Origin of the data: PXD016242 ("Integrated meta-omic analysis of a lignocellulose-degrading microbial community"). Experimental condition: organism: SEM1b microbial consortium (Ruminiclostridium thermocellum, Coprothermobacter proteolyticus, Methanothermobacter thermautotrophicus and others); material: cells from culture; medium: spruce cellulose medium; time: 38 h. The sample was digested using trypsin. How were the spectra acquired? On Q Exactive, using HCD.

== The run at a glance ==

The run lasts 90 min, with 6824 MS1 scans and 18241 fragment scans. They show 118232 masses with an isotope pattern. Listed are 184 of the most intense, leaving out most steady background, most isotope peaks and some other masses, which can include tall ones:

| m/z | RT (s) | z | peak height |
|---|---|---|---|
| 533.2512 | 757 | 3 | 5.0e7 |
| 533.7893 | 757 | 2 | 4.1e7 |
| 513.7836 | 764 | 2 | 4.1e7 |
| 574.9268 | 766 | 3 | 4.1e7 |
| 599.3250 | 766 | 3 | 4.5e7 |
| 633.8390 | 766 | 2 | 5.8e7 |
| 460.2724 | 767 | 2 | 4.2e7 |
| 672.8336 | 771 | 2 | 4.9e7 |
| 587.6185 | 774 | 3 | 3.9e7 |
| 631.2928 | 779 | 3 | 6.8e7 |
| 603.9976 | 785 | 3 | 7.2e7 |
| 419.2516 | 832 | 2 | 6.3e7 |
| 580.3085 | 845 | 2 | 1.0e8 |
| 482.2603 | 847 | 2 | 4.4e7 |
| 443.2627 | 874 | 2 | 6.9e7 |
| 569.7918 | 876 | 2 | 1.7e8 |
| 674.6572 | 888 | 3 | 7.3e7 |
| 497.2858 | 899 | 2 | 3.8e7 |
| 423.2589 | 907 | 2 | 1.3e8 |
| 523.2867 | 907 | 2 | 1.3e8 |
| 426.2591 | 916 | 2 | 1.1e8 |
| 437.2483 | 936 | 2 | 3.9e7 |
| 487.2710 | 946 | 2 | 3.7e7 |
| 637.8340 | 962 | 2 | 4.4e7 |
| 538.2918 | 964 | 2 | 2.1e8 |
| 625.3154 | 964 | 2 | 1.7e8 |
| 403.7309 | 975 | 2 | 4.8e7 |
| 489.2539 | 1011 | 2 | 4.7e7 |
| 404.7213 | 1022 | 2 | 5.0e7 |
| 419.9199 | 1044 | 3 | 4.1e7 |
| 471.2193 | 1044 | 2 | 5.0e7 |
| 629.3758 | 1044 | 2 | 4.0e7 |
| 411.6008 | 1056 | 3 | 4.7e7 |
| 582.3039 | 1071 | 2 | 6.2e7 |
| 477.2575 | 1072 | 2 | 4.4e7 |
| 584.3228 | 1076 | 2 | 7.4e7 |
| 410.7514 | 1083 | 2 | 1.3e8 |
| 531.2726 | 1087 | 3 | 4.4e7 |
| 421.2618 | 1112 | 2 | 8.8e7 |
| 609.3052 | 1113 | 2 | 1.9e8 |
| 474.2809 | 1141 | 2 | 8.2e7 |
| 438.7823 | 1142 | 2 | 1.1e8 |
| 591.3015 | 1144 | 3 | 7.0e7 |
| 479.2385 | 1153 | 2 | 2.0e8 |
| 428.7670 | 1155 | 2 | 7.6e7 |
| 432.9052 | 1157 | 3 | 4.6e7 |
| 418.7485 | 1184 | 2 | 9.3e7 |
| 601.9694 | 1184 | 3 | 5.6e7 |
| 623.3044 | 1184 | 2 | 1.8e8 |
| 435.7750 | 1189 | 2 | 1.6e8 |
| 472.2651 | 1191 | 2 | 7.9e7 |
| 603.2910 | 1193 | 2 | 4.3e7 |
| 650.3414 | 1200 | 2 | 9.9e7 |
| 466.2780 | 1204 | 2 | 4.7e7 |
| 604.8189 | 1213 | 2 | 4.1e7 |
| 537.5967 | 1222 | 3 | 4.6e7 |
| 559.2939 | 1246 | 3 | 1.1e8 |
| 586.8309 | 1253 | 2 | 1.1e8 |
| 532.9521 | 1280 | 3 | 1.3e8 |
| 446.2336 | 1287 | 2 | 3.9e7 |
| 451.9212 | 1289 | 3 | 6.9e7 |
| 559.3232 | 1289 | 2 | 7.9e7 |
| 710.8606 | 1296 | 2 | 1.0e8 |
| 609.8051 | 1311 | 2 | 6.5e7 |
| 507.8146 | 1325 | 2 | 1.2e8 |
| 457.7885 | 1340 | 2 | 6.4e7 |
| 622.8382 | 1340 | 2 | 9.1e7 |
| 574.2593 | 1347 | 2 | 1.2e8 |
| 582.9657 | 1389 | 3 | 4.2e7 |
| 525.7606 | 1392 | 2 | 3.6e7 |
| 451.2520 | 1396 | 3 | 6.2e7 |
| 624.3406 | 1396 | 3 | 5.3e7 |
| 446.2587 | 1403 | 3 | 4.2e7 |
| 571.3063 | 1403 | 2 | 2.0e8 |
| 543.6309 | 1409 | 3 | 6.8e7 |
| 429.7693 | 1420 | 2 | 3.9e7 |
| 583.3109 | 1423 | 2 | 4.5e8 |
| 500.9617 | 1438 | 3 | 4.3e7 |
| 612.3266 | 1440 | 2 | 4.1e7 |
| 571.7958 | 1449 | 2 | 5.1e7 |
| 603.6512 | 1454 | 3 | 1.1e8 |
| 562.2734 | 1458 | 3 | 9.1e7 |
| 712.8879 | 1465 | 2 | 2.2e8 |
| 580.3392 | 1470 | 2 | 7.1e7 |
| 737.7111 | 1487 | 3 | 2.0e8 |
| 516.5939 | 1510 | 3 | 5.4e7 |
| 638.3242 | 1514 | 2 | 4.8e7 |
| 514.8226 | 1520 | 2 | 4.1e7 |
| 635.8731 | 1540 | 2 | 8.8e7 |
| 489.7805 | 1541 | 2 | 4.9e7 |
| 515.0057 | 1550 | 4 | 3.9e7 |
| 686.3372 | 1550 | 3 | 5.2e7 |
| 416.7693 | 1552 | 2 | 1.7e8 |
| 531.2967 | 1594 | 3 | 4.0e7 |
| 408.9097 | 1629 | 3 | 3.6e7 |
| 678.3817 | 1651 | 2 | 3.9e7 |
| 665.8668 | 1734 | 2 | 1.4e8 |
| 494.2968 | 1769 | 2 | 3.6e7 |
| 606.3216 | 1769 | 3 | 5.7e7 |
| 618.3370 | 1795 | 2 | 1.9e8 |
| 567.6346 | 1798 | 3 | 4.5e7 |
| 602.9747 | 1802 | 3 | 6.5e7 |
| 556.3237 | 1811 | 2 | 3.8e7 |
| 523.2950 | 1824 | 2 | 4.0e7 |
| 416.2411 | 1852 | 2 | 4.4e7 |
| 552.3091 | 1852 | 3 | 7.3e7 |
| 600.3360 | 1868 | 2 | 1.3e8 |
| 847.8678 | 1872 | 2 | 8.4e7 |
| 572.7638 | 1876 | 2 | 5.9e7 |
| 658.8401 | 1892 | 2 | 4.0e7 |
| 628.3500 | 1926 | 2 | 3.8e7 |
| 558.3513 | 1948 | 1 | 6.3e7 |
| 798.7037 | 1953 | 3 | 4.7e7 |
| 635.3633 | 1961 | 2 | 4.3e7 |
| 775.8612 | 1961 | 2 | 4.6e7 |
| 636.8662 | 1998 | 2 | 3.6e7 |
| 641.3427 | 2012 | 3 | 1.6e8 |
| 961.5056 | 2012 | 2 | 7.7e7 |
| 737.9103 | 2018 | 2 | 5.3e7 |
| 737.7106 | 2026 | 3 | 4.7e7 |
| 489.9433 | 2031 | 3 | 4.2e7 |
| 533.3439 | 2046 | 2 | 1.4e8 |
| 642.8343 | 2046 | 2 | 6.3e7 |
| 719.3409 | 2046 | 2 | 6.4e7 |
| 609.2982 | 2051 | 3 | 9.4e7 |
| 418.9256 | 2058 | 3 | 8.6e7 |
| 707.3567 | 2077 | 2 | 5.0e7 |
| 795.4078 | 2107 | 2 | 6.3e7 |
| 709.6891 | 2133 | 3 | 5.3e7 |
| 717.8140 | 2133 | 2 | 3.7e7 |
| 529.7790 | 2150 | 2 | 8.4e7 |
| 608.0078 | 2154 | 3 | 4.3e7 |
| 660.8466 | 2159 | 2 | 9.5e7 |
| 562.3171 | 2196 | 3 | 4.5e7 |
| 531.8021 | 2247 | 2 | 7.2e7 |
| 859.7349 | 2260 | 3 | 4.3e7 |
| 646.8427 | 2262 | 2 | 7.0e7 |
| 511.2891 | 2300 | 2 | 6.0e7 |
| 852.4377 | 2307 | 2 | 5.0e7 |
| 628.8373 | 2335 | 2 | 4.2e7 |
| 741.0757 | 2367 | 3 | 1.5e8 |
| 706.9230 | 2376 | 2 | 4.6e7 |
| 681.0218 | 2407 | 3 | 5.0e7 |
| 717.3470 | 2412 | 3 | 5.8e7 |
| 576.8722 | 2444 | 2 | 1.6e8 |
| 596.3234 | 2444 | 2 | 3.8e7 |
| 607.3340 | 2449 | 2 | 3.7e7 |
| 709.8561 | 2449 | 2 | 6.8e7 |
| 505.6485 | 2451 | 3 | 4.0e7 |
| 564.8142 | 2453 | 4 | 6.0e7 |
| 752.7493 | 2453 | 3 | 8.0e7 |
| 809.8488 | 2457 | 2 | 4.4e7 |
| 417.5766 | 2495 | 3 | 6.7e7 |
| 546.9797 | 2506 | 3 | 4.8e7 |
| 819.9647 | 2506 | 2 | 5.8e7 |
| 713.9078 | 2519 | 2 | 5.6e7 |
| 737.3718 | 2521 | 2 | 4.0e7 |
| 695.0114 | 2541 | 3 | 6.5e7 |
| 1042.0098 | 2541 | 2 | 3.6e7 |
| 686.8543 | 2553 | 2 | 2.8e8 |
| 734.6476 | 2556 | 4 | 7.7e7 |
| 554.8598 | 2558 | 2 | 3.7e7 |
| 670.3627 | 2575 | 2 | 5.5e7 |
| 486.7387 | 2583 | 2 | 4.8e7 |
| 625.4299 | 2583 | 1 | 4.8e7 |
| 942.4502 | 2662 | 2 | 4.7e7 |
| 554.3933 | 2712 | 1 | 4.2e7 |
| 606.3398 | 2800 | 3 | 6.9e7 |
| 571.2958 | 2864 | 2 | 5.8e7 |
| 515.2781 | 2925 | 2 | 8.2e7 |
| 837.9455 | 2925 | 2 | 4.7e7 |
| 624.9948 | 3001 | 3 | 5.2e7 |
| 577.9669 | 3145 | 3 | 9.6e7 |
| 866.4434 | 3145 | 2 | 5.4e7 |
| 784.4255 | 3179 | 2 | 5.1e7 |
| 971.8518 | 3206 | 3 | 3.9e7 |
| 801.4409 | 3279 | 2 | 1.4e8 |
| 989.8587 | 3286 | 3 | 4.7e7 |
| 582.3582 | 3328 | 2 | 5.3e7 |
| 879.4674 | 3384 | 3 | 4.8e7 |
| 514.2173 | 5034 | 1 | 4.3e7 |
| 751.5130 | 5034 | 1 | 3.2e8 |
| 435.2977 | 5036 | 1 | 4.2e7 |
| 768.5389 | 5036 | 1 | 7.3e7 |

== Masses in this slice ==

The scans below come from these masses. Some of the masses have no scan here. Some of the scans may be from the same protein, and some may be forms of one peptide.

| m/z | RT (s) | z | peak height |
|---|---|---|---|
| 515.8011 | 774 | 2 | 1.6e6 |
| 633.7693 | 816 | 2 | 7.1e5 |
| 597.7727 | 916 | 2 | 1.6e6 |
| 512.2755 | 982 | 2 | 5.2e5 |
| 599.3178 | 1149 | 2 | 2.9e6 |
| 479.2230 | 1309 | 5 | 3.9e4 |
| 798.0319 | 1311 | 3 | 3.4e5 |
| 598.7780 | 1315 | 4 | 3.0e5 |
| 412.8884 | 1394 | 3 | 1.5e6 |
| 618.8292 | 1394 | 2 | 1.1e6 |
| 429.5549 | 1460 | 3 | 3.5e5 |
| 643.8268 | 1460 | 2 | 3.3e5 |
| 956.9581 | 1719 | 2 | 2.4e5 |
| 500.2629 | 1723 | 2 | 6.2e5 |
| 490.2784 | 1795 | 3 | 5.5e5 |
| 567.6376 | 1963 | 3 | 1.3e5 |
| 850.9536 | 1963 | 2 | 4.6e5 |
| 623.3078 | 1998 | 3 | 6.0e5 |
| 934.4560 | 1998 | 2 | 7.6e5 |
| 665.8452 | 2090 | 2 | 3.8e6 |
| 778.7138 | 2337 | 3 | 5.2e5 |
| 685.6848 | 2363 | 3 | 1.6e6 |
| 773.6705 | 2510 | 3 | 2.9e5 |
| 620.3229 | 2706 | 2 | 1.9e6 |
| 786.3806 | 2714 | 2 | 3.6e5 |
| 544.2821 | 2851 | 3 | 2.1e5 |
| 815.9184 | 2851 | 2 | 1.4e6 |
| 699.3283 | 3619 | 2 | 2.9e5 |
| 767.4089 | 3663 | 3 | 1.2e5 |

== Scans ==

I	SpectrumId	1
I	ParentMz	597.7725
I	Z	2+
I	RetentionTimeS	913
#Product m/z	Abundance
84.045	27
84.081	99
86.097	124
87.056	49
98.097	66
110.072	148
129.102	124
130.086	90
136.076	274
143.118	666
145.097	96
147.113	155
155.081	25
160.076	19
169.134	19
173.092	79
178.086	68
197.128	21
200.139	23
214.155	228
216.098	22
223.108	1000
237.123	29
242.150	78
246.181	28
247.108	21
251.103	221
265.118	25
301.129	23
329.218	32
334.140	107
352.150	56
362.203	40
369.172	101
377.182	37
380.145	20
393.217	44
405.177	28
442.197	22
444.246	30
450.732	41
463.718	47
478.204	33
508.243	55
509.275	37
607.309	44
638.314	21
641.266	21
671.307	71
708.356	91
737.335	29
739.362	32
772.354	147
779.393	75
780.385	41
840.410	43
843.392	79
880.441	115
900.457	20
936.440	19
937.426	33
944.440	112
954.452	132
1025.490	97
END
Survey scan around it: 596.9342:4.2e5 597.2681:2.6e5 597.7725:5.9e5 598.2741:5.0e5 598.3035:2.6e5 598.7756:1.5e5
Sequences that fit: {"SYTATYDM(ox)VK": 0.99}
Peak identities: 223.108 (a2); 136.076 (Y immonium); 251.103 (b2); 147.113 (y1); 772.354 (y6); 129.102 (y1-H2O); 880.441 (y8-CH4SO); 944.440 (y8); 334.140 (b3-H2O); 84.081 (K-NH3 immonium); 145.097 (int TA-CO); 708.356 (y6-CH4SO); 130.086 (y1-NH3); 843.392 (y7); 173.092 (int TA); 779.393 (y7-CH4SO); 671.307 (y5); 352.150 (b3); 508.243 (y4); 463.718 (y8-H2O++); 393.217 (y3); 607.309 (y5-CH4SO); 329.218 (y3-CH4SO); 444.246 (y4-CH4SO); 237.123 (int YT-CO); 246.181 (y2); 405.177 (b4-H2O); 265.118 (int YT); 155.081 (int TA-H2O); 247.108 (int YT-H2O); 380.145 (int TYD)

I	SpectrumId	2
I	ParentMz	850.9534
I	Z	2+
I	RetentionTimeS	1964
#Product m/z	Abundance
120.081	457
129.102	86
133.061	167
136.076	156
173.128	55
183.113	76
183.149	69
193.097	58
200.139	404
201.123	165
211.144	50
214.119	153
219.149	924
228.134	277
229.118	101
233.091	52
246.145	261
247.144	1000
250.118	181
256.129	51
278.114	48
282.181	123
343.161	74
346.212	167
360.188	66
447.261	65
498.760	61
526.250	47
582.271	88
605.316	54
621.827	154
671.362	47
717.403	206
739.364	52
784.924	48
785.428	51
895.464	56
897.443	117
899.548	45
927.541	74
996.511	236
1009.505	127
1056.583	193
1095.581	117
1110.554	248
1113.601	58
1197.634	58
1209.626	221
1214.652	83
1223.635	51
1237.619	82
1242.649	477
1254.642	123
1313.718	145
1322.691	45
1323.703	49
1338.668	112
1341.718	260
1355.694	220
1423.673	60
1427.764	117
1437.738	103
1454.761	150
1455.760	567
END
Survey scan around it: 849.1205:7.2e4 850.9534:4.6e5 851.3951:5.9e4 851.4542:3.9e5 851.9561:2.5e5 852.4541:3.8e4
Sequences that fit: {"FVVTGGRPLEGEVNIN": 0.99}
Peak identities: 247.144 (b2); 219.149 (a2); 1455.760 (b14); 1242.649 (b12); 120.081 (F immonium); 228.134 (y2-H2O); 246.145 (y2); 1341.718 (b13); 1355.694 (y13); 717.403 (b7); 1056.583 (b10); 133.061 (y1); 346.212 (b3); 201.123 (int VT); 621.827 (b12++); 214.119 (int VN); 1454.761 (y14); 1313.718 (a13); 1254.642 (y12); 1427.764 (a14); 1338.668 (y13-NH3); 1437.738 (b14-H2O); 229.118 (y2-NH3); 1214.652 (a12); 1237.619 (y12-NH3); 183.113 (int VT-H2O); 927.541 (b9); 343.161 (y3-NH3); 183.149 (int PL-CO); 360.188 (y3); 447.261 (b4); 1113.601 (b11); 173.128 (int VT-CO); 785.428 (b15++ iso1); 211.144 (int PL); 1323.703 (b13-H2O); 784.924 (b15++); 671.362 (b13++); 526.250 (int PLEGE); 899.548 (a9)

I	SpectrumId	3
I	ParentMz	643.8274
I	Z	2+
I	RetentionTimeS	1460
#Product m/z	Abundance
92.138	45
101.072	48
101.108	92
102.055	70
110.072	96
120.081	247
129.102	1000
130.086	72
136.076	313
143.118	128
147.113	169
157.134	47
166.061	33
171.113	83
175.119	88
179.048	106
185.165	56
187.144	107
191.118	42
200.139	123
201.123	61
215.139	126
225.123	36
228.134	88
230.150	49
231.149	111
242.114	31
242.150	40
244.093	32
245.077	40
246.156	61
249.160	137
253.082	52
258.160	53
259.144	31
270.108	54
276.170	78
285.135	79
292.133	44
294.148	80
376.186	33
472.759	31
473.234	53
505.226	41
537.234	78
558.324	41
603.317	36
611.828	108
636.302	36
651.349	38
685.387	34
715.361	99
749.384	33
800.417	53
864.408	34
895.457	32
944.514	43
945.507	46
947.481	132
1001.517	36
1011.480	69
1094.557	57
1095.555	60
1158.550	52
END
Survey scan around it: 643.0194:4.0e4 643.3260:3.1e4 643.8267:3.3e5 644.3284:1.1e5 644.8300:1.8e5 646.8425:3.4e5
Sequences that fit: {"KFFDLVNEM(ox)K": 0.99}
Peak identities: 129.102 (y1-H2O); 120.081 (F immonium); 147.113 (y1); 947.481 (y8-CH4SO); 611.828 (precursor-CH4SO++); 101.108 (a1); 294.148 (y2); 537.234 (y4); 276.170 (b2); 130.086 (y1-NH3); 102.055 (E immonium); 1011.480 (y8); 1095.555 (y9-CH4SO iso1); 1094.557 (y9-CH4SO); 473.234 (y4-CH4SO); 258.160 (b2-H2O); 800.417 (y7-CH4SO); 1158.550 (y9); 230.150 (y2-CH4SO); 651.349 (b5); 636.302 (y5); 864.408 (y7); 685.387 (y6-CH4SO); 749.384 (y6); 376.186 (int FDL); 259.144 (b2-NH3)

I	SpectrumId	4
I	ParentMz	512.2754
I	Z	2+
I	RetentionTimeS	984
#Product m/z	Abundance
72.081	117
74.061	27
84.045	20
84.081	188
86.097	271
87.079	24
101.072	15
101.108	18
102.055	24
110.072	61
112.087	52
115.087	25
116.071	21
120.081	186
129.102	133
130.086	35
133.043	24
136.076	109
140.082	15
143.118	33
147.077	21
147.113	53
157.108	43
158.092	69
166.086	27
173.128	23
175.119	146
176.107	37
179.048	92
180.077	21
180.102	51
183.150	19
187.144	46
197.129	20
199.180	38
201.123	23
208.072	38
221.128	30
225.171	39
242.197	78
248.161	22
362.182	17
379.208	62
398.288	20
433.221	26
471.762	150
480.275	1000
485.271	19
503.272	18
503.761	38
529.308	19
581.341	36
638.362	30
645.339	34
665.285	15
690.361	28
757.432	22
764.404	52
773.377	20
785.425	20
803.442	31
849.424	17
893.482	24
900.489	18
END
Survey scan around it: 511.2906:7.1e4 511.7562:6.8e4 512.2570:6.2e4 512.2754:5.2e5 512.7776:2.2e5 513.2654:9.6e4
Sequences that fit: {"RIM(ox)VEGFR": 0.90}
Peak identities: 480.275 (precursor-CH4SO++); 86.097 (L/I immonium); 120.081 (F immonium); 175.119 (y1); 72.081 (V immonium); 242.197 (a2); 158.092 (y1-NH3); 379.208 (y3); 112.087 (R-NH3 immonium); 157.108 (y1-H2O); 503.761 (precursor-NH3++); 581.341 (b5-CH4SO); 645.339 (b5); 803.442 (y7-CH4SO); 638.362 (b6-CH4SO); 690.361 (y6-CH4SO); 102.055 (E immonium); 84.045 (E-H2O immonium); 503.272 (precursor-H2O++); 849.424 (b7); 362.182 (y3-NH3)

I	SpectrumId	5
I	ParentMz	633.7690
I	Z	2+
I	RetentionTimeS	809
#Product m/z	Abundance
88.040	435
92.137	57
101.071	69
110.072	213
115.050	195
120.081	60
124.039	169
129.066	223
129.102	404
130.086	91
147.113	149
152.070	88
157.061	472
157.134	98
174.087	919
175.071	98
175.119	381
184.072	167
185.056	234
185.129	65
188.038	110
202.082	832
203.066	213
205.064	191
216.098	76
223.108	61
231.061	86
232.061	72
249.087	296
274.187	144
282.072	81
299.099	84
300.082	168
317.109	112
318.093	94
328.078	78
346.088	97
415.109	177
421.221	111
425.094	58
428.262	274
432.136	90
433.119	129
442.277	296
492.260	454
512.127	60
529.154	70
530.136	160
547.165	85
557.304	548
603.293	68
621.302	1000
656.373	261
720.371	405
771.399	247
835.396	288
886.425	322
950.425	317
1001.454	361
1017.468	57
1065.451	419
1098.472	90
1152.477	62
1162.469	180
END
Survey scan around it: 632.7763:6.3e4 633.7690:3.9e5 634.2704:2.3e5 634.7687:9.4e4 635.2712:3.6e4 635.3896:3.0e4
Sequences that fit: {"NSDDDVEAM(ox)VR": 0.99}
Peak identities: 621.302 (y5); 174.087 (a2); 202.082 (b2); 557.304 (y5-CH4SO); 492.260 (y4); 88.040 (D immonium); 1065.451 (y9); 720.371 (y6); 175.119 (y1); 1001.454 (y9-CH4SO); 886.425 (y8-CH4SO); 950.425 (y8); 835.396 (y7); 428.262 (y4-CH4SO); 656.373 (y6-CH4SO); 771.399 (y7-CH4SO); 185.056 (b2-NH3); 203.066 (int SD); 415.109 (b4-NH3); 300.082 (b3-NH3); 184.072 (b2-H2O); 530.136 (b5-NH3); 274.187 (y2); 433.119 (int SDDD); 317.109 (b3); 421.221 (y3); 175.071 (int SD-CO); 346.088 (int DDD); 318.093 (int SDD); 432.136 (b4); 231.061 (int DD); 547.165 (b5); 299.099 (b3-H2O); 529.154 (b5-H2O); 603.293 (y5-H2O); 1152.477 (y10)

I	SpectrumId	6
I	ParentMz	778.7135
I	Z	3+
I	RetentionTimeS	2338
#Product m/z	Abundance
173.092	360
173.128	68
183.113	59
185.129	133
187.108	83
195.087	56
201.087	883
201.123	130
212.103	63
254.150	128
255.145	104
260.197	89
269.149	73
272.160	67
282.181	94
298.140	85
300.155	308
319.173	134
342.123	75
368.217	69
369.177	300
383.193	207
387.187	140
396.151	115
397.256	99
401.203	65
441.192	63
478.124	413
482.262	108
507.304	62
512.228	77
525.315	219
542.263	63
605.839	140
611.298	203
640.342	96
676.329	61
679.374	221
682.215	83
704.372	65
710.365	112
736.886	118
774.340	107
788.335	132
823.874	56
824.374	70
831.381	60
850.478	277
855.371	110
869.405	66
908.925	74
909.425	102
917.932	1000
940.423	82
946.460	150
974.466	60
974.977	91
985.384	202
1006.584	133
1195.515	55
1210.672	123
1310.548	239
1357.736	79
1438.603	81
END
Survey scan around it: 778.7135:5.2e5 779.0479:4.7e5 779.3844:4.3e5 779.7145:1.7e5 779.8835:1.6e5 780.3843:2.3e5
Sequences that fit: {"AEVSLPGGC(triox)DFGFRPIDQHIK": 0.85}
Peak identities: 917.932 (y16++); 201.087 (b2); 478.124 (int PGGC(triox)D); 173.092 (a2); 300.155 (b3); 369.177 (b4-H2O); 850.478 (y7); 1310.548 (b13-H2O); 679.374 (y11++); 525.315 (y4); 605.839 (y10++); 387.187 (b4); 1006.584 (y8); 201.123 (int SL); 1210.672 (y10); 736.886 (y12++); 482.262 (b5-H2O); 909.425 (y16-NH3++); 397.256 (y3); 640.342 (y5); 260.197 (y2); 187.108 (int VS); 1357.736 (y11); 908.925 (y16-H2O++); 173.128 (int SL-CO); 272.160 (a3); 869.405 (y15++); 704.372 (int PIDQHI); 212.103 (int PGG); 507.304 (y4-H2O); 974.466 (y17++); 183.113 (int SL-H2O)

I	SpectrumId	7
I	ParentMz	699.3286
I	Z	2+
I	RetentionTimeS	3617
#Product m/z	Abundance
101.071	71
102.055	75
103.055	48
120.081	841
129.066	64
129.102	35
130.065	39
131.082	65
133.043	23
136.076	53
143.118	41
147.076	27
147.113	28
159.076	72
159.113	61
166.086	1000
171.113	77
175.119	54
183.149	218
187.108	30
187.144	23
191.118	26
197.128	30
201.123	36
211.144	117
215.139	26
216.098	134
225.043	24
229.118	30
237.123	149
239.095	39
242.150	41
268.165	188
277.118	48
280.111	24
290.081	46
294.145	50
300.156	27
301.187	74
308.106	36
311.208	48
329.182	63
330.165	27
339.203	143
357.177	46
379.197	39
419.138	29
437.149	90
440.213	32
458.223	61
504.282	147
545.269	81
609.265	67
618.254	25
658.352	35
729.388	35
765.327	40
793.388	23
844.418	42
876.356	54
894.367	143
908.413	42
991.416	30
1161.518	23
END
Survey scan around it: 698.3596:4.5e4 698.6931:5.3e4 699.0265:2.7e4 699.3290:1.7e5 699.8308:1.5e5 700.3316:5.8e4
Sequences that fit: {"SAGLEC(cam)FEPLGAF": 0.99}
Peak identities: 166.086 (y1); 120.081 (F immonium); 183.149 (int PL-CO); 268.165 (int PLG); 237.123 (y2); 504.282 (y5); 339.203 (int PLGA); 894.367 (b8); 216.098 (b3); 211.144 (int PL); 437.149 (int EC(cam)F); 171.113 (int GL); 102.055 (E immonium); 301.187 (a4); 159.076 (b2); 101.071 (int AG-CO); 131.082 (a2); 129.066 (int AG); 329.182 (b4); 458.223 (b5); 876.356 (b8-H2O); 294.145 (y3); 277.118 (int FE); 290.081 (int EC(cam)); 143.118 (int GL-CO); 242.150 (int AGL); 765.327 (b7); 308.106 (int C(cam)F); 440.213 (b5-H2O); 991.416 (b9); 419.138 (int EC(cam)F-H2O); 300.156 (int GLE); 618.254 (b6); 280.111 (int C(cam)F-CO); 1161.518 (b11); 133.043 (C(cam) immonium)

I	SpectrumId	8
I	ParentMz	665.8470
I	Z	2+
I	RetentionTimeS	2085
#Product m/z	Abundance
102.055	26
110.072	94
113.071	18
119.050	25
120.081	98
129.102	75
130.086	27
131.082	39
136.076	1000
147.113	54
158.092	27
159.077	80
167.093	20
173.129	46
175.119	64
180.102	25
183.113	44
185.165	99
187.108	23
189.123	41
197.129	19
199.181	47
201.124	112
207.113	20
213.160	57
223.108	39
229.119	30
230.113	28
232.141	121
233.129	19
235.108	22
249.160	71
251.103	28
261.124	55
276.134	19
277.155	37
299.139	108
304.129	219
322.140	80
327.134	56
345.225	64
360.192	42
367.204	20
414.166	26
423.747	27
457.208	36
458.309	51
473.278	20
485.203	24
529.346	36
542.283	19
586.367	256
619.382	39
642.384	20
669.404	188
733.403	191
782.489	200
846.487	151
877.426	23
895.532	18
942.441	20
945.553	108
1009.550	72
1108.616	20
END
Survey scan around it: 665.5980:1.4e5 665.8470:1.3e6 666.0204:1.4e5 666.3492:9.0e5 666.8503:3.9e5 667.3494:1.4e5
Sequences that fit: {"ASYYLM(ox)GALLGR": 0.99}
Peak identities: 136.076 (Y immonium); 586.367 (y6); 304.129 (b3-H2O); 782.489 (y8-CH4SO); 733.403 (y7); 669.404 (y7-CH4SO); 846.487 (y8); 232.141 (y2); 945.553 (y9-CH4SO); 299.139 (int YY-CO); 322.140 (b3); 159.077 (b2); 1009.550 (y9); 249.160 (int YL-CO); 345.225 (y3); 175.119 (y1); 327.134 (int YY); 458.309 (y4); 131.082 (a2); 223.108 (int SY-CO); 277.155 (int YL); 529.346 (y5); 457.208 (a4); 251.103 (int SY); 158.092 (y1-NH3); 423.747 (y8++); 414.166 (int SYY); 485.203 (b4); 367.204 (y7++); 1108.616 (y10-CH4SO)

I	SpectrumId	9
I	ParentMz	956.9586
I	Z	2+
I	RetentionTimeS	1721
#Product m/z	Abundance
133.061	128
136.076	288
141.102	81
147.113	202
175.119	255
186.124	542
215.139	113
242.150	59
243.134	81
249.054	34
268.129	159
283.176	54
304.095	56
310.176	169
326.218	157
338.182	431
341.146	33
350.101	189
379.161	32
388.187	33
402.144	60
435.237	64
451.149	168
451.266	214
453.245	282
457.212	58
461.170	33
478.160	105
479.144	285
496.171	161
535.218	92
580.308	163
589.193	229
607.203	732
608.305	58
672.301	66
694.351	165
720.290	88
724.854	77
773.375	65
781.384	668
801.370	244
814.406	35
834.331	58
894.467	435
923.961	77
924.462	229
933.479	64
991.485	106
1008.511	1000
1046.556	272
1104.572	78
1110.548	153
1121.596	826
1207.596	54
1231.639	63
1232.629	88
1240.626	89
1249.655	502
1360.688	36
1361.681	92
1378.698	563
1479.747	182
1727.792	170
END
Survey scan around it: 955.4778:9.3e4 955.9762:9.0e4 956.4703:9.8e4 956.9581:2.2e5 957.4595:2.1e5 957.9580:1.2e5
Sequences that fit: none found

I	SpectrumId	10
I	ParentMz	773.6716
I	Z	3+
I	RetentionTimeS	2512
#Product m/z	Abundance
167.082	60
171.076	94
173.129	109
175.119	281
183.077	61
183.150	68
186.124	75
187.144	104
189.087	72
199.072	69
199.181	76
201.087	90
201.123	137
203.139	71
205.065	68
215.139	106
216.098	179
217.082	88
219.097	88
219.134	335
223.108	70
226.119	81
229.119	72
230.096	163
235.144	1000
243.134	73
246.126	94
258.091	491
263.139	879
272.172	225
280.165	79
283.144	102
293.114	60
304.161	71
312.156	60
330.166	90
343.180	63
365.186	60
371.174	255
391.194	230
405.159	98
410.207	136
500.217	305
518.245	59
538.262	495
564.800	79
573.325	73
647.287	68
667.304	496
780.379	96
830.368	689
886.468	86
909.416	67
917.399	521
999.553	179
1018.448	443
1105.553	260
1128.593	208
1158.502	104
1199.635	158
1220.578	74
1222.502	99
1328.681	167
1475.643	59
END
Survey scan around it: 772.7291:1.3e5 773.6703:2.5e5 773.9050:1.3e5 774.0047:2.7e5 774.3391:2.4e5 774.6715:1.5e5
Sequences that fit: {"YVFPC(cam)IESTGM(ox)TSYEFSER": 0.99}
Peak identities: 235.144 (a2); 263.139 (b2); 830.368 (y6); 917.399 (y7); 667.304 (y5); 538.262 (y4); 258.091 (int PC(cam)); 1018.448 (y8); 500.217 (int PC(cam)IE); 175.119 (y1); 371.174 (int PC(cam)I); 391.194 (y3); 230.096 (int PC(cam)-CO); 410.207 (b3); 215.139 (int IE-CO); 1158.502 (y10-CH4SO); 1222.502 (y10); 405.159 (int FPC(cam)); 780.379 (b6); 171.076 (int ST-H2O); 330.166 (int IES); 217.082 (int ES); 243.134 (int IE); 189.087 (int ST); 304.161 (y2); 199.072 (int ES-H2O); 205.065 (int GM(ox)); 909.416 (b7); 312.156 (int IES-H2O); 293.114 (int YE); 518.245 (int FPC(cam)I)

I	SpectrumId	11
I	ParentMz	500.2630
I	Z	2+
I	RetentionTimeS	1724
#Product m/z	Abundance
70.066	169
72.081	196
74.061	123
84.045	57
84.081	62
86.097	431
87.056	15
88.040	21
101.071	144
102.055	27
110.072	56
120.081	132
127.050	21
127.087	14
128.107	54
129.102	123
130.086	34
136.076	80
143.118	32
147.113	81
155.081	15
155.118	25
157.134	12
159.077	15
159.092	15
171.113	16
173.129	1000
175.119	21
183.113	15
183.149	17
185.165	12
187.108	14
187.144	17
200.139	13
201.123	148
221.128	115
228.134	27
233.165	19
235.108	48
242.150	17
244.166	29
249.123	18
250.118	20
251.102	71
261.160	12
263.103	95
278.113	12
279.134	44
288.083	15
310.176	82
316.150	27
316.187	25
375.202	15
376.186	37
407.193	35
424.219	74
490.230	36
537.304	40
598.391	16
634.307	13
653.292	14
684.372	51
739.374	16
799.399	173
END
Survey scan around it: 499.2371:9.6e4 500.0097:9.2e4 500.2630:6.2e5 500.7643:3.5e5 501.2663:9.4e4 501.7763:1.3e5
Sequences that fit: {"TVDFFKDK": 0.55}
Peak identities: 173.129 (a2); 72.081 (V immonium); 799.399 (y6); 201.123 (b2); 120.081 (F immonium); 74.061 (a1); 129.102 (y1-H2O); 263.103 (int DF); 147.113 (y1); 84.081 (K-NH3 immonium); 684.372 (y5); 235.108 (int DF-CO); 537.304 (y4); 130.086 (y1-NH3); 316.150 (b3); 88.040 (D immonium); 183.113 (b2-H2O)

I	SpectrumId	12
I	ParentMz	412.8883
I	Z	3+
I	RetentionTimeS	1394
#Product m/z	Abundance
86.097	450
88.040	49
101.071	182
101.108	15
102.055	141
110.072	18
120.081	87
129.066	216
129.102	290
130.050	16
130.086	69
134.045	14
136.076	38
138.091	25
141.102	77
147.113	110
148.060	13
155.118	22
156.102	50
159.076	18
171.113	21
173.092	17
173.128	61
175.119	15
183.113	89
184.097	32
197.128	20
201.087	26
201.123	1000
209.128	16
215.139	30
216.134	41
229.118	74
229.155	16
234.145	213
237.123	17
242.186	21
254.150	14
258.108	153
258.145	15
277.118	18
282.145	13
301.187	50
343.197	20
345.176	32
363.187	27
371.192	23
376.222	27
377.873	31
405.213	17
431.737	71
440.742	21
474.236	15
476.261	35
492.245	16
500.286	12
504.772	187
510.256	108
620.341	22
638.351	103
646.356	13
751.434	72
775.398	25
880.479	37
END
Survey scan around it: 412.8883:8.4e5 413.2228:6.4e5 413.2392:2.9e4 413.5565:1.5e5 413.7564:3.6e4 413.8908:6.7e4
Sequences that fit: {"DLGAEIKFESK": 0.99}
Peak identities: 201.123 (a2); 86.097 (L/I immonium); 129.102 (y1-H2O); 129.066 (int GA); 234.145 (y2); 504.772 (y9++); 101.071 (int GA-CO); 258.108 (int GAE); 102.055 (E immonium); 147.113 (y1); 510.256 (y4); 638.351 (y5); 120.081 (F immonium); 229.118 (b2); 751.434 (y6); 431.737 (y7-H2O++); 130.086 (y1-NH3); 88.040 (a1); 216.134 (y2-H2O); 880.479 (y7); 476.261 (y8++); 345.176 (y3-H2O); 363.187 (y3); 376.222 (y6++); 201.087 (int AE); 371.192 (int LGAE); 620.341 (y5-H2O); 171.113 (int LG); 440.742 (y7++); 242.186 (int IK); 277.118 (int FE); 405.213 (int KFE); 173.092 (y3-H2O++); 492.245 (y4-H2O); 101.108 (K immonium); 258.145 (a3)

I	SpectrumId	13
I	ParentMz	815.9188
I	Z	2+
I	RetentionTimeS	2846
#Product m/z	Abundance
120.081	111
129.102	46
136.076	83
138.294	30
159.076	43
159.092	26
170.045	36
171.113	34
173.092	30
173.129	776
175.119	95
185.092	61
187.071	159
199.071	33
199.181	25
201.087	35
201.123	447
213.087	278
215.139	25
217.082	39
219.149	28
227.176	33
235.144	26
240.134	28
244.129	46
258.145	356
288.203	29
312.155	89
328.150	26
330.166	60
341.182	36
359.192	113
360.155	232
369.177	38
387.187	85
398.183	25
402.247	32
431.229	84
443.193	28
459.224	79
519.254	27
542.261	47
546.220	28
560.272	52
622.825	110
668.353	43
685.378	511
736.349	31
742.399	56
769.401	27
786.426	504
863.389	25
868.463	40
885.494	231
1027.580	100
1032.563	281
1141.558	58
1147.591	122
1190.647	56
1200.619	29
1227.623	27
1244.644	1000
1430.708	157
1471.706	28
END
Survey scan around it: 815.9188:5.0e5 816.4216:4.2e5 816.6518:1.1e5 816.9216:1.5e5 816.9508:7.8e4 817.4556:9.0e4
Sequences that fit: {"SIGEPDFVTPWNIR": 0.99}
Peak identities: 1244.644 (y10); 173.129 (a2); 685.378 (y5); 786.426 (y6); 201.123 (b2); 258.145 (b3); 1032.563 (y8); 213.087 (int PD); 360.155 (int PDF); 885.494 (y7); 187.071 (int GE); 1430.708 (y12); 1147.591 (y9); 359.192 (a4); 120.081 (F immonium); 622.825 (y10++); 175.119 (y1); 387.187 (b4); 459.224 (int PDFV); 185.092 (int PD-CO); 560.272 (int PDFVT); 159.076 (int GE-CO); 668.353 (y5-NH3); 868.463 (y7-NH3); 369.177 (b4-H2O); 171.113 (int IG); 402.247 (y3); 288.203 (y2); 240.134 (b3-H2O); 769.401 (y6-NH3); 1227.623 (y10-NH3); 159.092 (W immonium); 398.183 (int PWN)

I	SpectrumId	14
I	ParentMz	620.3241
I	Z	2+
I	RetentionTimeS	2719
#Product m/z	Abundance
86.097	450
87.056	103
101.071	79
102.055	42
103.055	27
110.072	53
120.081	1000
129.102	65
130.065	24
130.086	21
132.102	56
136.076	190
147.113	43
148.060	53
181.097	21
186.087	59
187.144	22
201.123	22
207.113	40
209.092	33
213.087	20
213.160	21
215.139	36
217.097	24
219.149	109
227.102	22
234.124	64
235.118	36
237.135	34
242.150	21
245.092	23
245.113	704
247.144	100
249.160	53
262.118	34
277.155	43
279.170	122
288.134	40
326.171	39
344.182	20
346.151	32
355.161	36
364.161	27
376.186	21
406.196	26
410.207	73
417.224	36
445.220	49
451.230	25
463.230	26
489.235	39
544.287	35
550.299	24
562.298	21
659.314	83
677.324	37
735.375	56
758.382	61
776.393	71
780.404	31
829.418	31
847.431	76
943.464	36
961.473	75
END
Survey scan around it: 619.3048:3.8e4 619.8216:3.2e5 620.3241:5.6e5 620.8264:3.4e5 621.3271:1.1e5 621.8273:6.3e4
Sequences that fit: {"EPHVVDVANFL": 0.99}
Peak identities: 120.081 (F immonium); 86.097 (L/I immonium); 279.170 (y2); 87.056 (N immonium); 659.314 (b6-H2O); 847.431 (b8); 961.473 (b9); 776.393 (b7); 234.124 (int NF-CO); 758.382 (b7-H2O); 186.087 (int AN); 132.102 (y1); 110.072 (H immonium); 445.220 (b4-H2O); 102.055 (a1); 677.324 (b6); 943.464 (b9-H2O); 235.118 (int PH); 544.287 (b5-H2O); 237.135 (int HV); 262.118 (int NF); 209.092 (b2-H2O); 346.151 (b3-H2O); 829.418 (b8-H2O); 364.161 (b3); 463.230 (b4); 451.230 (int HVVD); 227.102 (b2); 562.298 (b5); 376.186 (y3-NH3)

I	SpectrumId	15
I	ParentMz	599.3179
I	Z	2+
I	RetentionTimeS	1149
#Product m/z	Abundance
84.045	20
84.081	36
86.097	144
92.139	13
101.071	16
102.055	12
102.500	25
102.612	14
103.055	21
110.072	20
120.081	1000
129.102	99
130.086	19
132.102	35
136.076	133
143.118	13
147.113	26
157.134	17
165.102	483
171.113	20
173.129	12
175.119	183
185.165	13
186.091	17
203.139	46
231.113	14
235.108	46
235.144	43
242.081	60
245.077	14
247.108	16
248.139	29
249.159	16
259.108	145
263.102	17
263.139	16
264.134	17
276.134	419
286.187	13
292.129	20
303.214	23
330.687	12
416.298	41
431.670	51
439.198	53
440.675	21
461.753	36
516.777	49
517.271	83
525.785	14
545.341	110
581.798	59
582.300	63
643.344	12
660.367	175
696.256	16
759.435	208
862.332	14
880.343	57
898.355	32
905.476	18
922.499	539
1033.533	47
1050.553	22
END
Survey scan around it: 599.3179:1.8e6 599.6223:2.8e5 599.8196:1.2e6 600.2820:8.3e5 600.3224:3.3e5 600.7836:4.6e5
Sequences that fit: {"FQYVDELKR": 0.99}
Peak identities: 120.081 (F immonium); 922.499 (y7); 276.134 (b2); 759.435 (y6); 175.119 (y1); 660.367 (y5); 259.108 (b2-NH3); 86.097 (L/I immonium); 136.076 (Y immonium); 545.341 (y4); 517.271 (y8-NH3++); 439.198 (b3); 516.777 (y8-H2O++); 1033.533 (y8-NH3); 235.144 (int YV-CO); 416.298 (y3); 461.753 (y7++); 84.081 (K-NH3 immonium); 248.139 (a2); 303.214 (y2); 1050.553 (y8); 84.045 (E-H2O immonium); 292.129 (int QY); 905.476 (y7-NH3); 264.134 (int QY-CO); 263.139 (int YV); 101.071 (Q immonium); 245.077 (int DE); 525.785 (y8++); 286.187 (y2-NH3); 330.687 (y5++); 643.344 (y5-NH3); 102.055 (E immonium)

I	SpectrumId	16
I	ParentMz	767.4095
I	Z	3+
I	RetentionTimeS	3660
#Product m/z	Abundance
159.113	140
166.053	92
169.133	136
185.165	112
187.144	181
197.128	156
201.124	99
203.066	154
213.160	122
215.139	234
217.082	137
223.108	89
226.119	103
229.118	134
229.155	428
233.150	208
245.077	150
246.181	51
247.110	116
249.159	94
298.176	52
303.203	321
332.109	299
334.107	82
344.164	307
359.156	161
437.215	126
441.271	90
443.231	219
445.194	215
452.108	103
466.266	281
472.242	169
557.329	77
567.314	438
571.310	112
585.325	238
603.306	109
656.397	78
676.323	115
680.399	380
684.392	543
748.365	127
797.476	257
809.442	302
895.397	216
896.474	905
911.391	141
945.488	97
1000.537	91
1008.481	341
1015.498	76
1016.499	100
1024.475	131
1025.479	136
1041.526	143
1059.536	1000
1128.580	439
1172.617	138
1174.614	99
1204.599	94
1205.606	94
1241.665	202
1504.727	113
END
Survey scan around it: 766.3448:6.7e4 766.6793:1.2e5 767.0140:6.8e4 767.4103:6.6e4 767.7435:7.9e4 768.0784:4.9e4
Sequences that fit: {"DKDIIVISDEIYSELTYGVK": 0.90}
Peak identities: 1059.536 (y9); 896.474 (y8); 684.392 (b6); 1128.580 (b10); 567.314 (y5); 229.155 (y2-NH3); 680.399 (y6); 303.203 (y3); 809.442 (y7); 332.109 (int SDE); 466.266 (y4); 797.476 (b7); 585.325 (b5); 215.139 (int LT); 445.194 (int ISDE); 1241.665 (b11); 187.144 (int LT-CO); 472.242 (b4); 359.156 (b3); 197.128 (int LT-H2O); 203.066 (int SD); 245.077 (int DE); 1041.526 (y9-H2O); 1172.617 (y10); 217.082 (int SE); 229.118 (int DI); 213.160 (int IV); 185.165 (int IV-CO); 226.119 (b2-H2O); 201.124 (int IS); 441.271 (int DIIV); 656.397 (a6); 557.329 (a5); 246.181 (y2)

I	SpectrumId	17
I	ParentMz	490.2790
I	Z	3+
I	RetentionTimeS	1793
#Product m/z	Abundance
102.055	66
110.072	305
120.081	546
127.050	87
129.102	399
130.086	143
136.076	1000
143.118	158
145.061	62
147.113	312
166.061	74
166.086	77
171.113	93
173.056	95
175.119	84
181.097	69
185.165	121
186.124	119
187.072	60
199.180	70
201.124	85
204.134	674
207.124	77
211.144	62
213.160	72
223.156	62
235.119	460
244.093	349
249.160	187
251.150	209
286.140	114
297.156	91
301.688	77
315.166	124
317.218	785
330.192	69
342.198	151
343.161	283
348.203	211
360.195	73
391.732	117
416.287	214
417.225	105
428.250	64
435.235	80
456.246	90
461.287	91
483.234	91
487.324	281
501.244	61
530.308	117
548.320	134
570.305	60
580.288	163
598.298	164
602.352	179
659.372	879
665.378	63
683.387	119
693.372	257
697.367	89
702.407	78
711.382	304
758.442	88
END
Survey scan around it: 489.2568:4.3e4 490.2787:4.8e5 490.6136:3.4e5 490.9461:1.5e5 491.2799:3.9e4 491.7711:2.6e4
Sequences that fit: {"IPHLSYVGDAVLGK": 0.99}
Peak identities: 136.076 (Y immonium); 659.372 (y7); 317.218 (y3); 204.134 (y2); 235.119 (int PH); 129.102 (y1-H2O); 244.093 (int GDA); 147.113 (y1); 110.072 (H immonium); 711.382 (b6); 343.161 (int VGDA); 487.324 (y5); 693.372 (b6-H2O); 416.287 (y4); 348.203 (b3); 251.150 (int HL); 602.352 (y6); 598.298 (int PHLSY); 143.118 (int AV-CO); 130.086 (y1-NH3); 548.320 (b5); 185.165 (int VL-CO); 683.387 (a6); 186.124 (y2-H2O); 530.308 (b5-H2O); 286.140 (int DAV); 173.056 (int GD); 171.113 (int AV); 461.287 (b4); 697.367 (int PHLSYV); 758.442 (y8); 201.124 (int LS); 435.235 (int PHLS); 207.124 (int PH-CO); 213.160 (int VL); 330.192 (y7++); 223.156 (int HL-CO); 211.144 (b2); 145.061 (int GD-CO); 501.244 (int HLSY); 187.072 (int DA)

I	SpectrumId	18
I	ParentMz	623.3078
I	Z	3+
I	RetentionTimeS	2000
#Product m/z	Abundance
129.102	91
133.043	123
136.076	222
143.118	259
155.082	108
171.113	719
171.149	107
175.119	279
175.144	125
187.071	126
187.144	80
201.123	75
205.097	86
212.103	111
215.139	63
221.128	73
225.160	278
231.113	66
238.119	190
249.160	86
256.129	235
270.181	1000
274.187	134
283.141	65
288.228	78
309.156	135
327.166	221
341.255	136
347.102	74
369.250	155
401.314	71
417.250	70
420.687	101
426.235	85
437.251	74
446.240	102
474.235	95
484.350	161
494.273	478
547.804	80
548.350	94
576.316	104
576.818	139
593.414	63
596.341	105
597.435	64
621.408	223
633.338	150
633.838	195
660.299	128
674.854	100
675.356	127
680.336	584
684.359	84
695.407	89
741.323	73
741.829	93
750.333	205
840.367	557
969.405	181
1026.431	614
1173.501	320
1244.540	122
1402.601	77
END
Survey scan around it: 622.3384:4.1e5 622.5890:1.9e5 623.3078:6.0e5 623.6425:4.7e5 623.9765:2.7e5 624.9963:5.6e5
Sequences that fit: {"VAVVPGTAFGEC(cam)GEGYVR": 0.99}
Peak identities: 270.181 (b3); 171.113 (b2); 1026.431 (y9); 680.336 (y6); 840.367 (y7); 494.273 (y4); 1173.501 (y10); 175.119 (y1); 143.118 (a2); 256.129 (int PGT); 136.076 (Y immonium); 327.166 (int PGTA); 750.333 (y14++); 238.119 (int PGT-H2O); 969.405 (y8); 369.250 (b4); 341.255 (a4); 274.187 (y2); 187.071 (int GE); 133.043 (C(cam) immonium); 1244.540 (y11); 155.082 (int PG); 420.687 (y7++); 474.235 (int PGTAF); 741.829 (y14-H2O++ iso1); 695.407 (b8); 205.097 (int FG); 1402.601 (y13); 347.102 (int GEC(cam)); 437.251 (y3); 741.323 (y14-H2O++)

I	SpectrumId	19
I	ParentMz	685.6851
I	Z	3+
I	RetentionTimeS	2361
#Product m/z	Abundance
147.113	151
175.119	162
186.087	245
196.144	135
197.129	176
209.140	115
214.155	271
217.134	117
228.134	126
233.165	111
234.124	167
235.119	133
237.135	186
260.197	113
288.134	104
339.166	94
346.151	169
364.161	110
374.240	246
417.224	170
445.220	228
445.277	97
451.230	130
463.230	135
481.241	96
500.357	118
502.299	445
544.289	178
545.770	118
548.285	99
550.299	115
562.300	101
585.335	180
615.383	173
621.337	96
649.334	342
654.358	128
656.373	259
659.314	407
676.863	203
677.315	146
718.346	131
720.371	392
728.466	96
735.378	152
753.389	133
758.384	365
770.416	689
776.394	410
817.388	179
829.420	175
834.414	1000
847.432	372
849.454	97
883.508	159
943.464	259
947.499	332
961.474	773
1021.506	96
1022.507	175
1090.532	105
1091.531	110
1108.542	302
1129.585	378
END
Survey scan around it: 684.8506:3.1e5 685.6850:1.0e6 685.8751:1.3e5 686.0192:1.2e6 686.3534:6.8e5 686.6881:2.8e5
Relative to scan 14, this peptide measures about 815.40 Da heavier. The peaks in common include that scan's b3, b4, b5, b7, b8 and b9. Moved by the same mass: scan 14's y1 to 947.499 (y9 here).
Sequences that fit: {"EPHVVDVANFLNAM(ox)GANIK": 0.99}
Peak identities: 834.414 (y8); 961.474 (b9); 770.416 (y8-CH4SO); 502.299 (y5); 776.394 (b7); 659.314 (b6-H2O); 720.371 (y7); 847.432 (b8); 758.384 (b7-H2O); 649.334 (y6); 947.499 (y9); 1108.542 (b10); 656.373 (y7-CH4SO); 943.464 (b9-H2O); 374.240 (y3); 186.087 (int AN); 445.220 (b4-H2O); 237.135 (int HV); 585.335 (y6-CH4SO); 817.388 (y8-NH3); 544.289 (b5-H2O); 829.420 (b8-H2O); 346.151 (b3-H2O); 147.113 (y1); 463.230 (b4); 235.119 (int PH); 451.230 (int HVVD); 228.134 (int LN); 545.770 (b10-H2O++); 209.140 (int HV-CO); 260.197 (y2); 364.161 (b3); 1091.531 (b10-H2O iso1); 1090.532 (b10-H2O); 562.300 (b5); 548.285 (int PHVVD); 445.277 (y4); 481.241 (b9++); 339.166 (b6++)

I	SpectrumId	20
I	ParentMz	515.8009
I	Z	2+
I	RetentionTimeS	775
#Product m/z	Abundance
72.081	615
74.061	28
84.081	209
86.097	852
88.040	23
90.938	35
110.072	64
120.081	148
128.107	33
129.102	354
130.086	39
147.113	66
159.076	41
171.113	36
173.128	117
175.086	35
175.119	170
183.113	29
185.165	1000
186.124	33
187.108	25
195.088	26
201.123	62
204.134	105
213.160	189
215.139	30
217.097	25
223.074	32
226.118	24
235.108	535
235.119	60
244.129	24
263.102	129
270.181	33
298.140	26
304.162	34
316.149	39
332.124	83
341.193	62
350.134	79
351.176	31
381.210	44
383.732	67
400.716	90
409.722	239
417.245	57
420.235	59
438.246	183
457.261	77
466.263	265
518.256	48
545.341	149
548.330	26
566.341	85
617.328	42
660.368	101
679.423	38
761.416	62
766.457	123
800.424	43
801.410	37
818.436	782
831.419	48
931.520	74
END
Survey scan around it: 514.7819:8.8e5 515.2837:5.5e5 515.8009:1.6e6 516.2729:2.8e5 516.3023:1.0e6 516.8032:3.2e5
Sequences that fit: {"VIGTDKIER": 0.99}
Peak identities: 185.165 (a2); 86.097 (L/I immonium); 818.436 (y7); 72.081 (V immonium); 466.263 (y8++); 409.722 (y7++); 84.081 (K-NH3 immonium); 213.160 (b2); 175.119 (y1); 545.341 (y4); 660.368 (y5); 400.716 (y7-H2O++); 457.261 (y8-H2O++); 931.520 (y8); 761.416 (y6); 417.245 (y3); 381.210 (y6++); 800.424 (y7-H2O); 159.076 (int GT); 801.410 (y7-NH3); 171.113 (int IG); 304.162 (y2); 270.181 (b3); 74.061 (T immonium); 244.129 (int DK); 88.040 (D immonium)

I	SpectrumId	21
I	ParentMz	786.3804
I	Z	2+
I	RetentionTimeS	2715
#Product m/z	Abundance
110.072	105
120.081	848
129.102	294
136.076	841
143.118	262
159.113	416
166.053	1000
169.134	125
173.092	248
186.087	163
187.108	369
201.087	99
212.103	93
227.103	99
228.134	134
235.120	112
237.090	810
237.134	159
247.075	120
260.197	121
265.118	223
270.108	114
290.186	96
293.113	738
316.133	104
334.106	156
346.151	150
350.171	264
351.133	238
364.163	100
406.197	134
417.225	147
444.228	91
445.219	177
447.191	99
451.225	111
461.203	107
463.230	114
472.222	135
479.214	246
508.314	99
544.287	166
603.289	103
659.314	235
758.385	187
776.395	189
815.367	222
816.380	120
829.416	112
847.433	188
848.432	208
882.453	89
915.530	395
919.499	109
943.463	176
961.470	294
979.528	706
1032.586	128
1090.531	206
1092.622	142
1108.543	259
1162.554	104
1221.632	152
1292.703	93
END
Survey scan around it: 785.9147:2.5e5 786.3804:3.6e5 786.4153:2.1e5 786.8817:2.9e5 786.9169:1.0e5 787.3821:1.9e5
Relative to scan 19, this peptide measures about 483.29 Da lighter. Recurring here: that scan's b3, b4, b7, b8, b9 and b10. Shifted by that mass: that scan's y7 to 237.090 (y2 here), y8 to 351.133 (y3 here).
Sequences that fit: {"EPHVVDVANFLNAM(ox)": 0.99}
Peak identities: 166.053 (y1); 120.081 (F immonium); 237.090 (y2); 961.470 (b9); 1108.543 (b10); 173.092 (y2-CH4SO); 351.133 (y3); 659.314 (b6-H2O); 1090.531 (b10-H2O); 776.395 (b7); 847.433 (b8); 758.385 (b7-H2O); 445.219 (b4-H2O); 943.463 (b9-H2O); 544.287 (b5-H2O); 186.087 (int AN); 237.134 (int HV); 334.106 (y3-NH3); 1221.632 (b11); 346.151 (b3-H2O); 228.134 (int LN); 463.230 (b4); 829.416 (b8-H2O); 235.120 (int PH); 110.072 (H immonium); 364.163 (b3); 447.191 (y4-NH3); 227.103 (b2)

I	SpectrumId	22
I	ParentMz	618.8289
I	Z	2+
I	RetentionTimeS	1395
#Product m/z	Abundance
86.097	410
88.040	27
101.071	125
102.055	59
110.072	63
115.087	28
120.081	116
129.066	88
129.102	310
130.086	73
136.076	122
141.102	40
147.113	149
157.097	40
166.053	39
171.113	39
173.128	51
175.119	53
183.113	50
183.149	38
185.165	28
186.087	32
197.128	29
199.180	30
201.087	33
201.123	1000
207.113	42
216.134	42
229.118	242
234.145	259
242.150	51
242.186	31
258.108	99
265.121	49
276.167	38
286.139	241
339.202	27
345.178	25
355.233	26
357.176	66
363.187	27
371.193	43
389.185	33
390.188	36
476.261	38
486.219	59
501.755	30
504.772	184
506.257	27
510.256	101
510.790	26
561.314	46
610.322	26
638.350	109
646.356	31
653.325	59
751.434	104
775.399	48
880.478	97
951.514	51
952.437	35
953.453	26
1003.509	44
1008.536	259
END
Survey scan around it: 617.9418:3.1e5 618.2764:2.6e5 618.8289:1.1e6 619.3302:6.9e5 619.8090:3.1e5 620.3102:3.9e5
The same neutral mass as scan 12, in a different charge state and at about the same time. Shared peaks include scan 12's y2, y3, y4, y5, y6, y7, y8++ and y9++.
Sequences that fit: {"DLGAEIKFESK": 0.99}
Peak identities: 201.123 (a2); 86.097 (L/I immonium); 129.102 (y1-H2O); 234.145 (y2); 1008.536 (y9); 229.118 (b2); 286.139 (b3); 504.772 (y9++); 147.113 (y1); 101.071 (int GA-CO); 120.081 (F immonium); 638.350 (y5); 751.434 (y6); 510.256 (y4); 258.108 (int GAE); 880.478 (y7); 129.066 (int GA); 130.086 (y1-NH3); 357.176 (b4); 102.055 (E immonium); 486.219 (b5); 242.150 (int LGA); 951.514 (y8); 561.314 (y10++); 1003.509 (b9); 371.193 (int LGAE); 216.134 (y2-H2O); 171.113 (int LG); 476.261 (y8++); 201.087 (int AE); 242.186 (int IK); 88.040 (a1); 363.187 (y3); 345.178 (y3-H2O)

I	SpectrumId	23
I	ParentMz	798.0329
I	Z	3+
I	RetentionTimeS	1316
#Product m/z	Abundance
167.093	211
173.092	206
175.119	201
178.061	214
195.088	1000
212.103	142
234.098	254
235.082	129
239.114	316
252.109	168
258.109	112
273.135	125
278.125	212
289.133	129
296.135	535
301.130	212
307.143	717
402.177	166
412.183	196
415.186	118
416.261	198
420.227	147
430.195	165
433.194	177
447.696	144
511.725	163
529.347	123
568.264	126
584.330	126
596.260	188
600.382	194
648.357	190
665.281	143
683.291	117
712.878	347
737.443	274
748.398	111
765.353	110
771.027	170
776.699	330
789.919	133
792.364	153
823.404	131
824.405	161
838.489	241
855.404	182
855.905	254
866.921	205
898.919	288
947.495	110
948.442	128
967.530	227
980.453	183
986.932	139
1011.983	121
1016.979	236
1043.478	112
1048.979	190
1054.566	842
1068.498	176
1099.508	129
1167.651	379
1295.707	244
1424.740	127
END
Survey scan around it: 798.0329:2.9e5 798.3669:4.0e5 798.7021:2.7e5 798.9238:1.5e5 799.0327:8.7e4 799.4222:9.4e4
Sequences that fit: {"GHTHYSPNAGFM(ox)ELREEIC(cam)K": 0.99}
Peak identities: 195.088 (b2); 307.143 (y2); 296.135 (b3); 776.699 (precursor-CH4SO+++); 898.919 (y15++); 855.905 (y14++ iso1); 1016.979 (y17-CH4SO++); 278.125 (b3-H2O); 167.093 (a2); 866.921 (y15-CH4SO++); 1048.979 (y17++); 596.260 (b5); 980.453 (y16++); 855.404 (y14++); 433.194 (b4); 402.177 (int THY); 511.725 (b10++); 792.364 (precursor-NH3+++); 420.227 (y3); 447.696 (b8++); 665.281 (b6-H2O); 986.932 (b17++); 823.404 (y14-CH4SO++); 1099.508 (y18++); 289.133 (y2-H2O); 568.264 (a5); 415.186 (b4-H2O); 683.291 (b6); 1043.478 (b18++); 947.495 (y7)

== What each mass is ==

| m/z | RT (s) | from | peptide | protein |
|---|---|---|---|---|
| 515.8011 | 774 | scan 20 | VIGTDKIER | murA |
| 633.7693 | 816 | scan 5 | NSDDDVEAM(ox)VR | Aminotransferase (A3DCC2) |
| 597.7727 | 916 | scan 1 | SYTATYDM(ox)VK | murA |
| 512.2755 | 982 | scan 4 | RIM(ox)VEGFR | Aminotransferase (A3DCC2) |
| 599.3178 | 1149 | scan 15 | FQYVDELKR | murA |
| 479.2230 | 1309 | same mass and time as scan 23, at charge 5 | GHTHYSPNAGFM(ox)ELREEIC(cam)K | Aminotransferase (A3DCC2) |
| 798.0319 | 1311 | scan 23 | GHTHYSPNAGFM(ox)ELREEIC(cam)K | Aminotransferase (A3DCC2) |
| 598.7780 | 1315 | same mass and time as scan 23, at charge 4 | GHTHYSPNAGFM(ox)ELREEIC(cam)K | Aminotransferase (A3DCC2) |
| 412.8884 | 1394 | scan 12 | DLGAEIKFESK | murA |
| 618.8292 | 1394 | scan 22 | DLGAEIKFESK | murA |
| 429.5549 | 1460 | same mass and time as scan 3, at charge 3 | KFFDLVNEM(ox)K | Aminotransferase (A3DCC2) |
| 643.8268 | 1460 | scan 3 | KFFDLVNEM(ox)K | Aminotransferase (A3DCC2) |
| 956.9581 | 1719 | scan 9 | no label | - |
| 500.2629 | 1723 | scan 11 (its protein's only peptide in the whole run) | TVDFFKDK (uncertain) | Transposase (A0A1H3CY08), if the peptide is right (rests on one peptide) |
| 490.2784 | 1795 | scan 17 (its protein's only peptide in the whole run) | IPHLSYVGDAVLGK | glmU (rests on one peptide) |
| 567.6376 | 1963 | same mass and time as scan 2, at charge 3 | FVVTGGRPLEGEVNIN | murA |
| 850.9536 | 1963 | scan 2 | FVVTGGRPLEGEVNIN | murA |
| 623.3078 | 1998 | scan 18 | VAVVPGTAFGEC(cam)GEGYVR | Aminotransferase (A3DCC2) |
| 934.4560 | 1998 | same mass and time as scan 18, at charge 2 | VAVVPGTAFGEC(cam)GEGYVR | Aminotransferase (A3DCC2) |
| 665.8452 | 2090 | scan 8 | ASYYLM(ox)GALLGR | murA |
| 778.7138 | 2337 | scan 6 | AEVSLPGGC(triox)DFGFRPIDQHIK | murA |
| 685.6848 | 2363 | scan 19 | EPHVVDVANFLNAM(ox)GANIK | murA |
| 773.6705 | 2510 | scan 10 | YVFPC(cam)IESTGM(ox)TSYEFSER | Aminotransferase (A3DCC2) |
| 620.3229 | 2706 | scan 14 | EPHVVDVANFL | murA |
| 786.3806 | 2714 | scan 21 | EPHVVDVANFLNAM(ox) | murA |
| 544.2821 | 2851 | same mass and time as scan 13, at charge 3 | SIGEPDFVTPWNIR | Aminotransferase (A3DCC2) |
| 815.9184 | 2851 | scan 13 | SIGEPDFVTPWNIR | Aminotransferase (A3DCC2) |
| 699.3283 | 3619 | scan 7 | SAGLEC(cam)FEPLGAF | Aminotransferase (A3DCC2) |
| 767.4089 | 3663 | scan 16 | DKDIIVISDEIYSELTYGVK | Aminotransferase (A3DCC2) |

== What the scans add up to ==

- Scans 1, 2, 6, 8, 12, 14, 15, 19, 20, 21 and 22: 10 peptides of UDP-N-acetylglucosamine 1-carboxyvinyltransferase (murA, A3DHV1, Acetivibrio thermocellus). These scans cover residues 4-19, 59-69, 81-90, 94-105, 109-129, 189-207, 284-292 and 333-341 of its 417 residues.
- Scans 3, 4, 5, 7, 10, 13, 16, 18 and 23: 9 peptides of Aminotransferase (Cthe_0363, A3DCC2, Acetivibrio thermocellus). These scans cover residues 21-30, 36-49, 59-78, 195-214, 283-293, 300-339 and 346-363 of its 390 residues.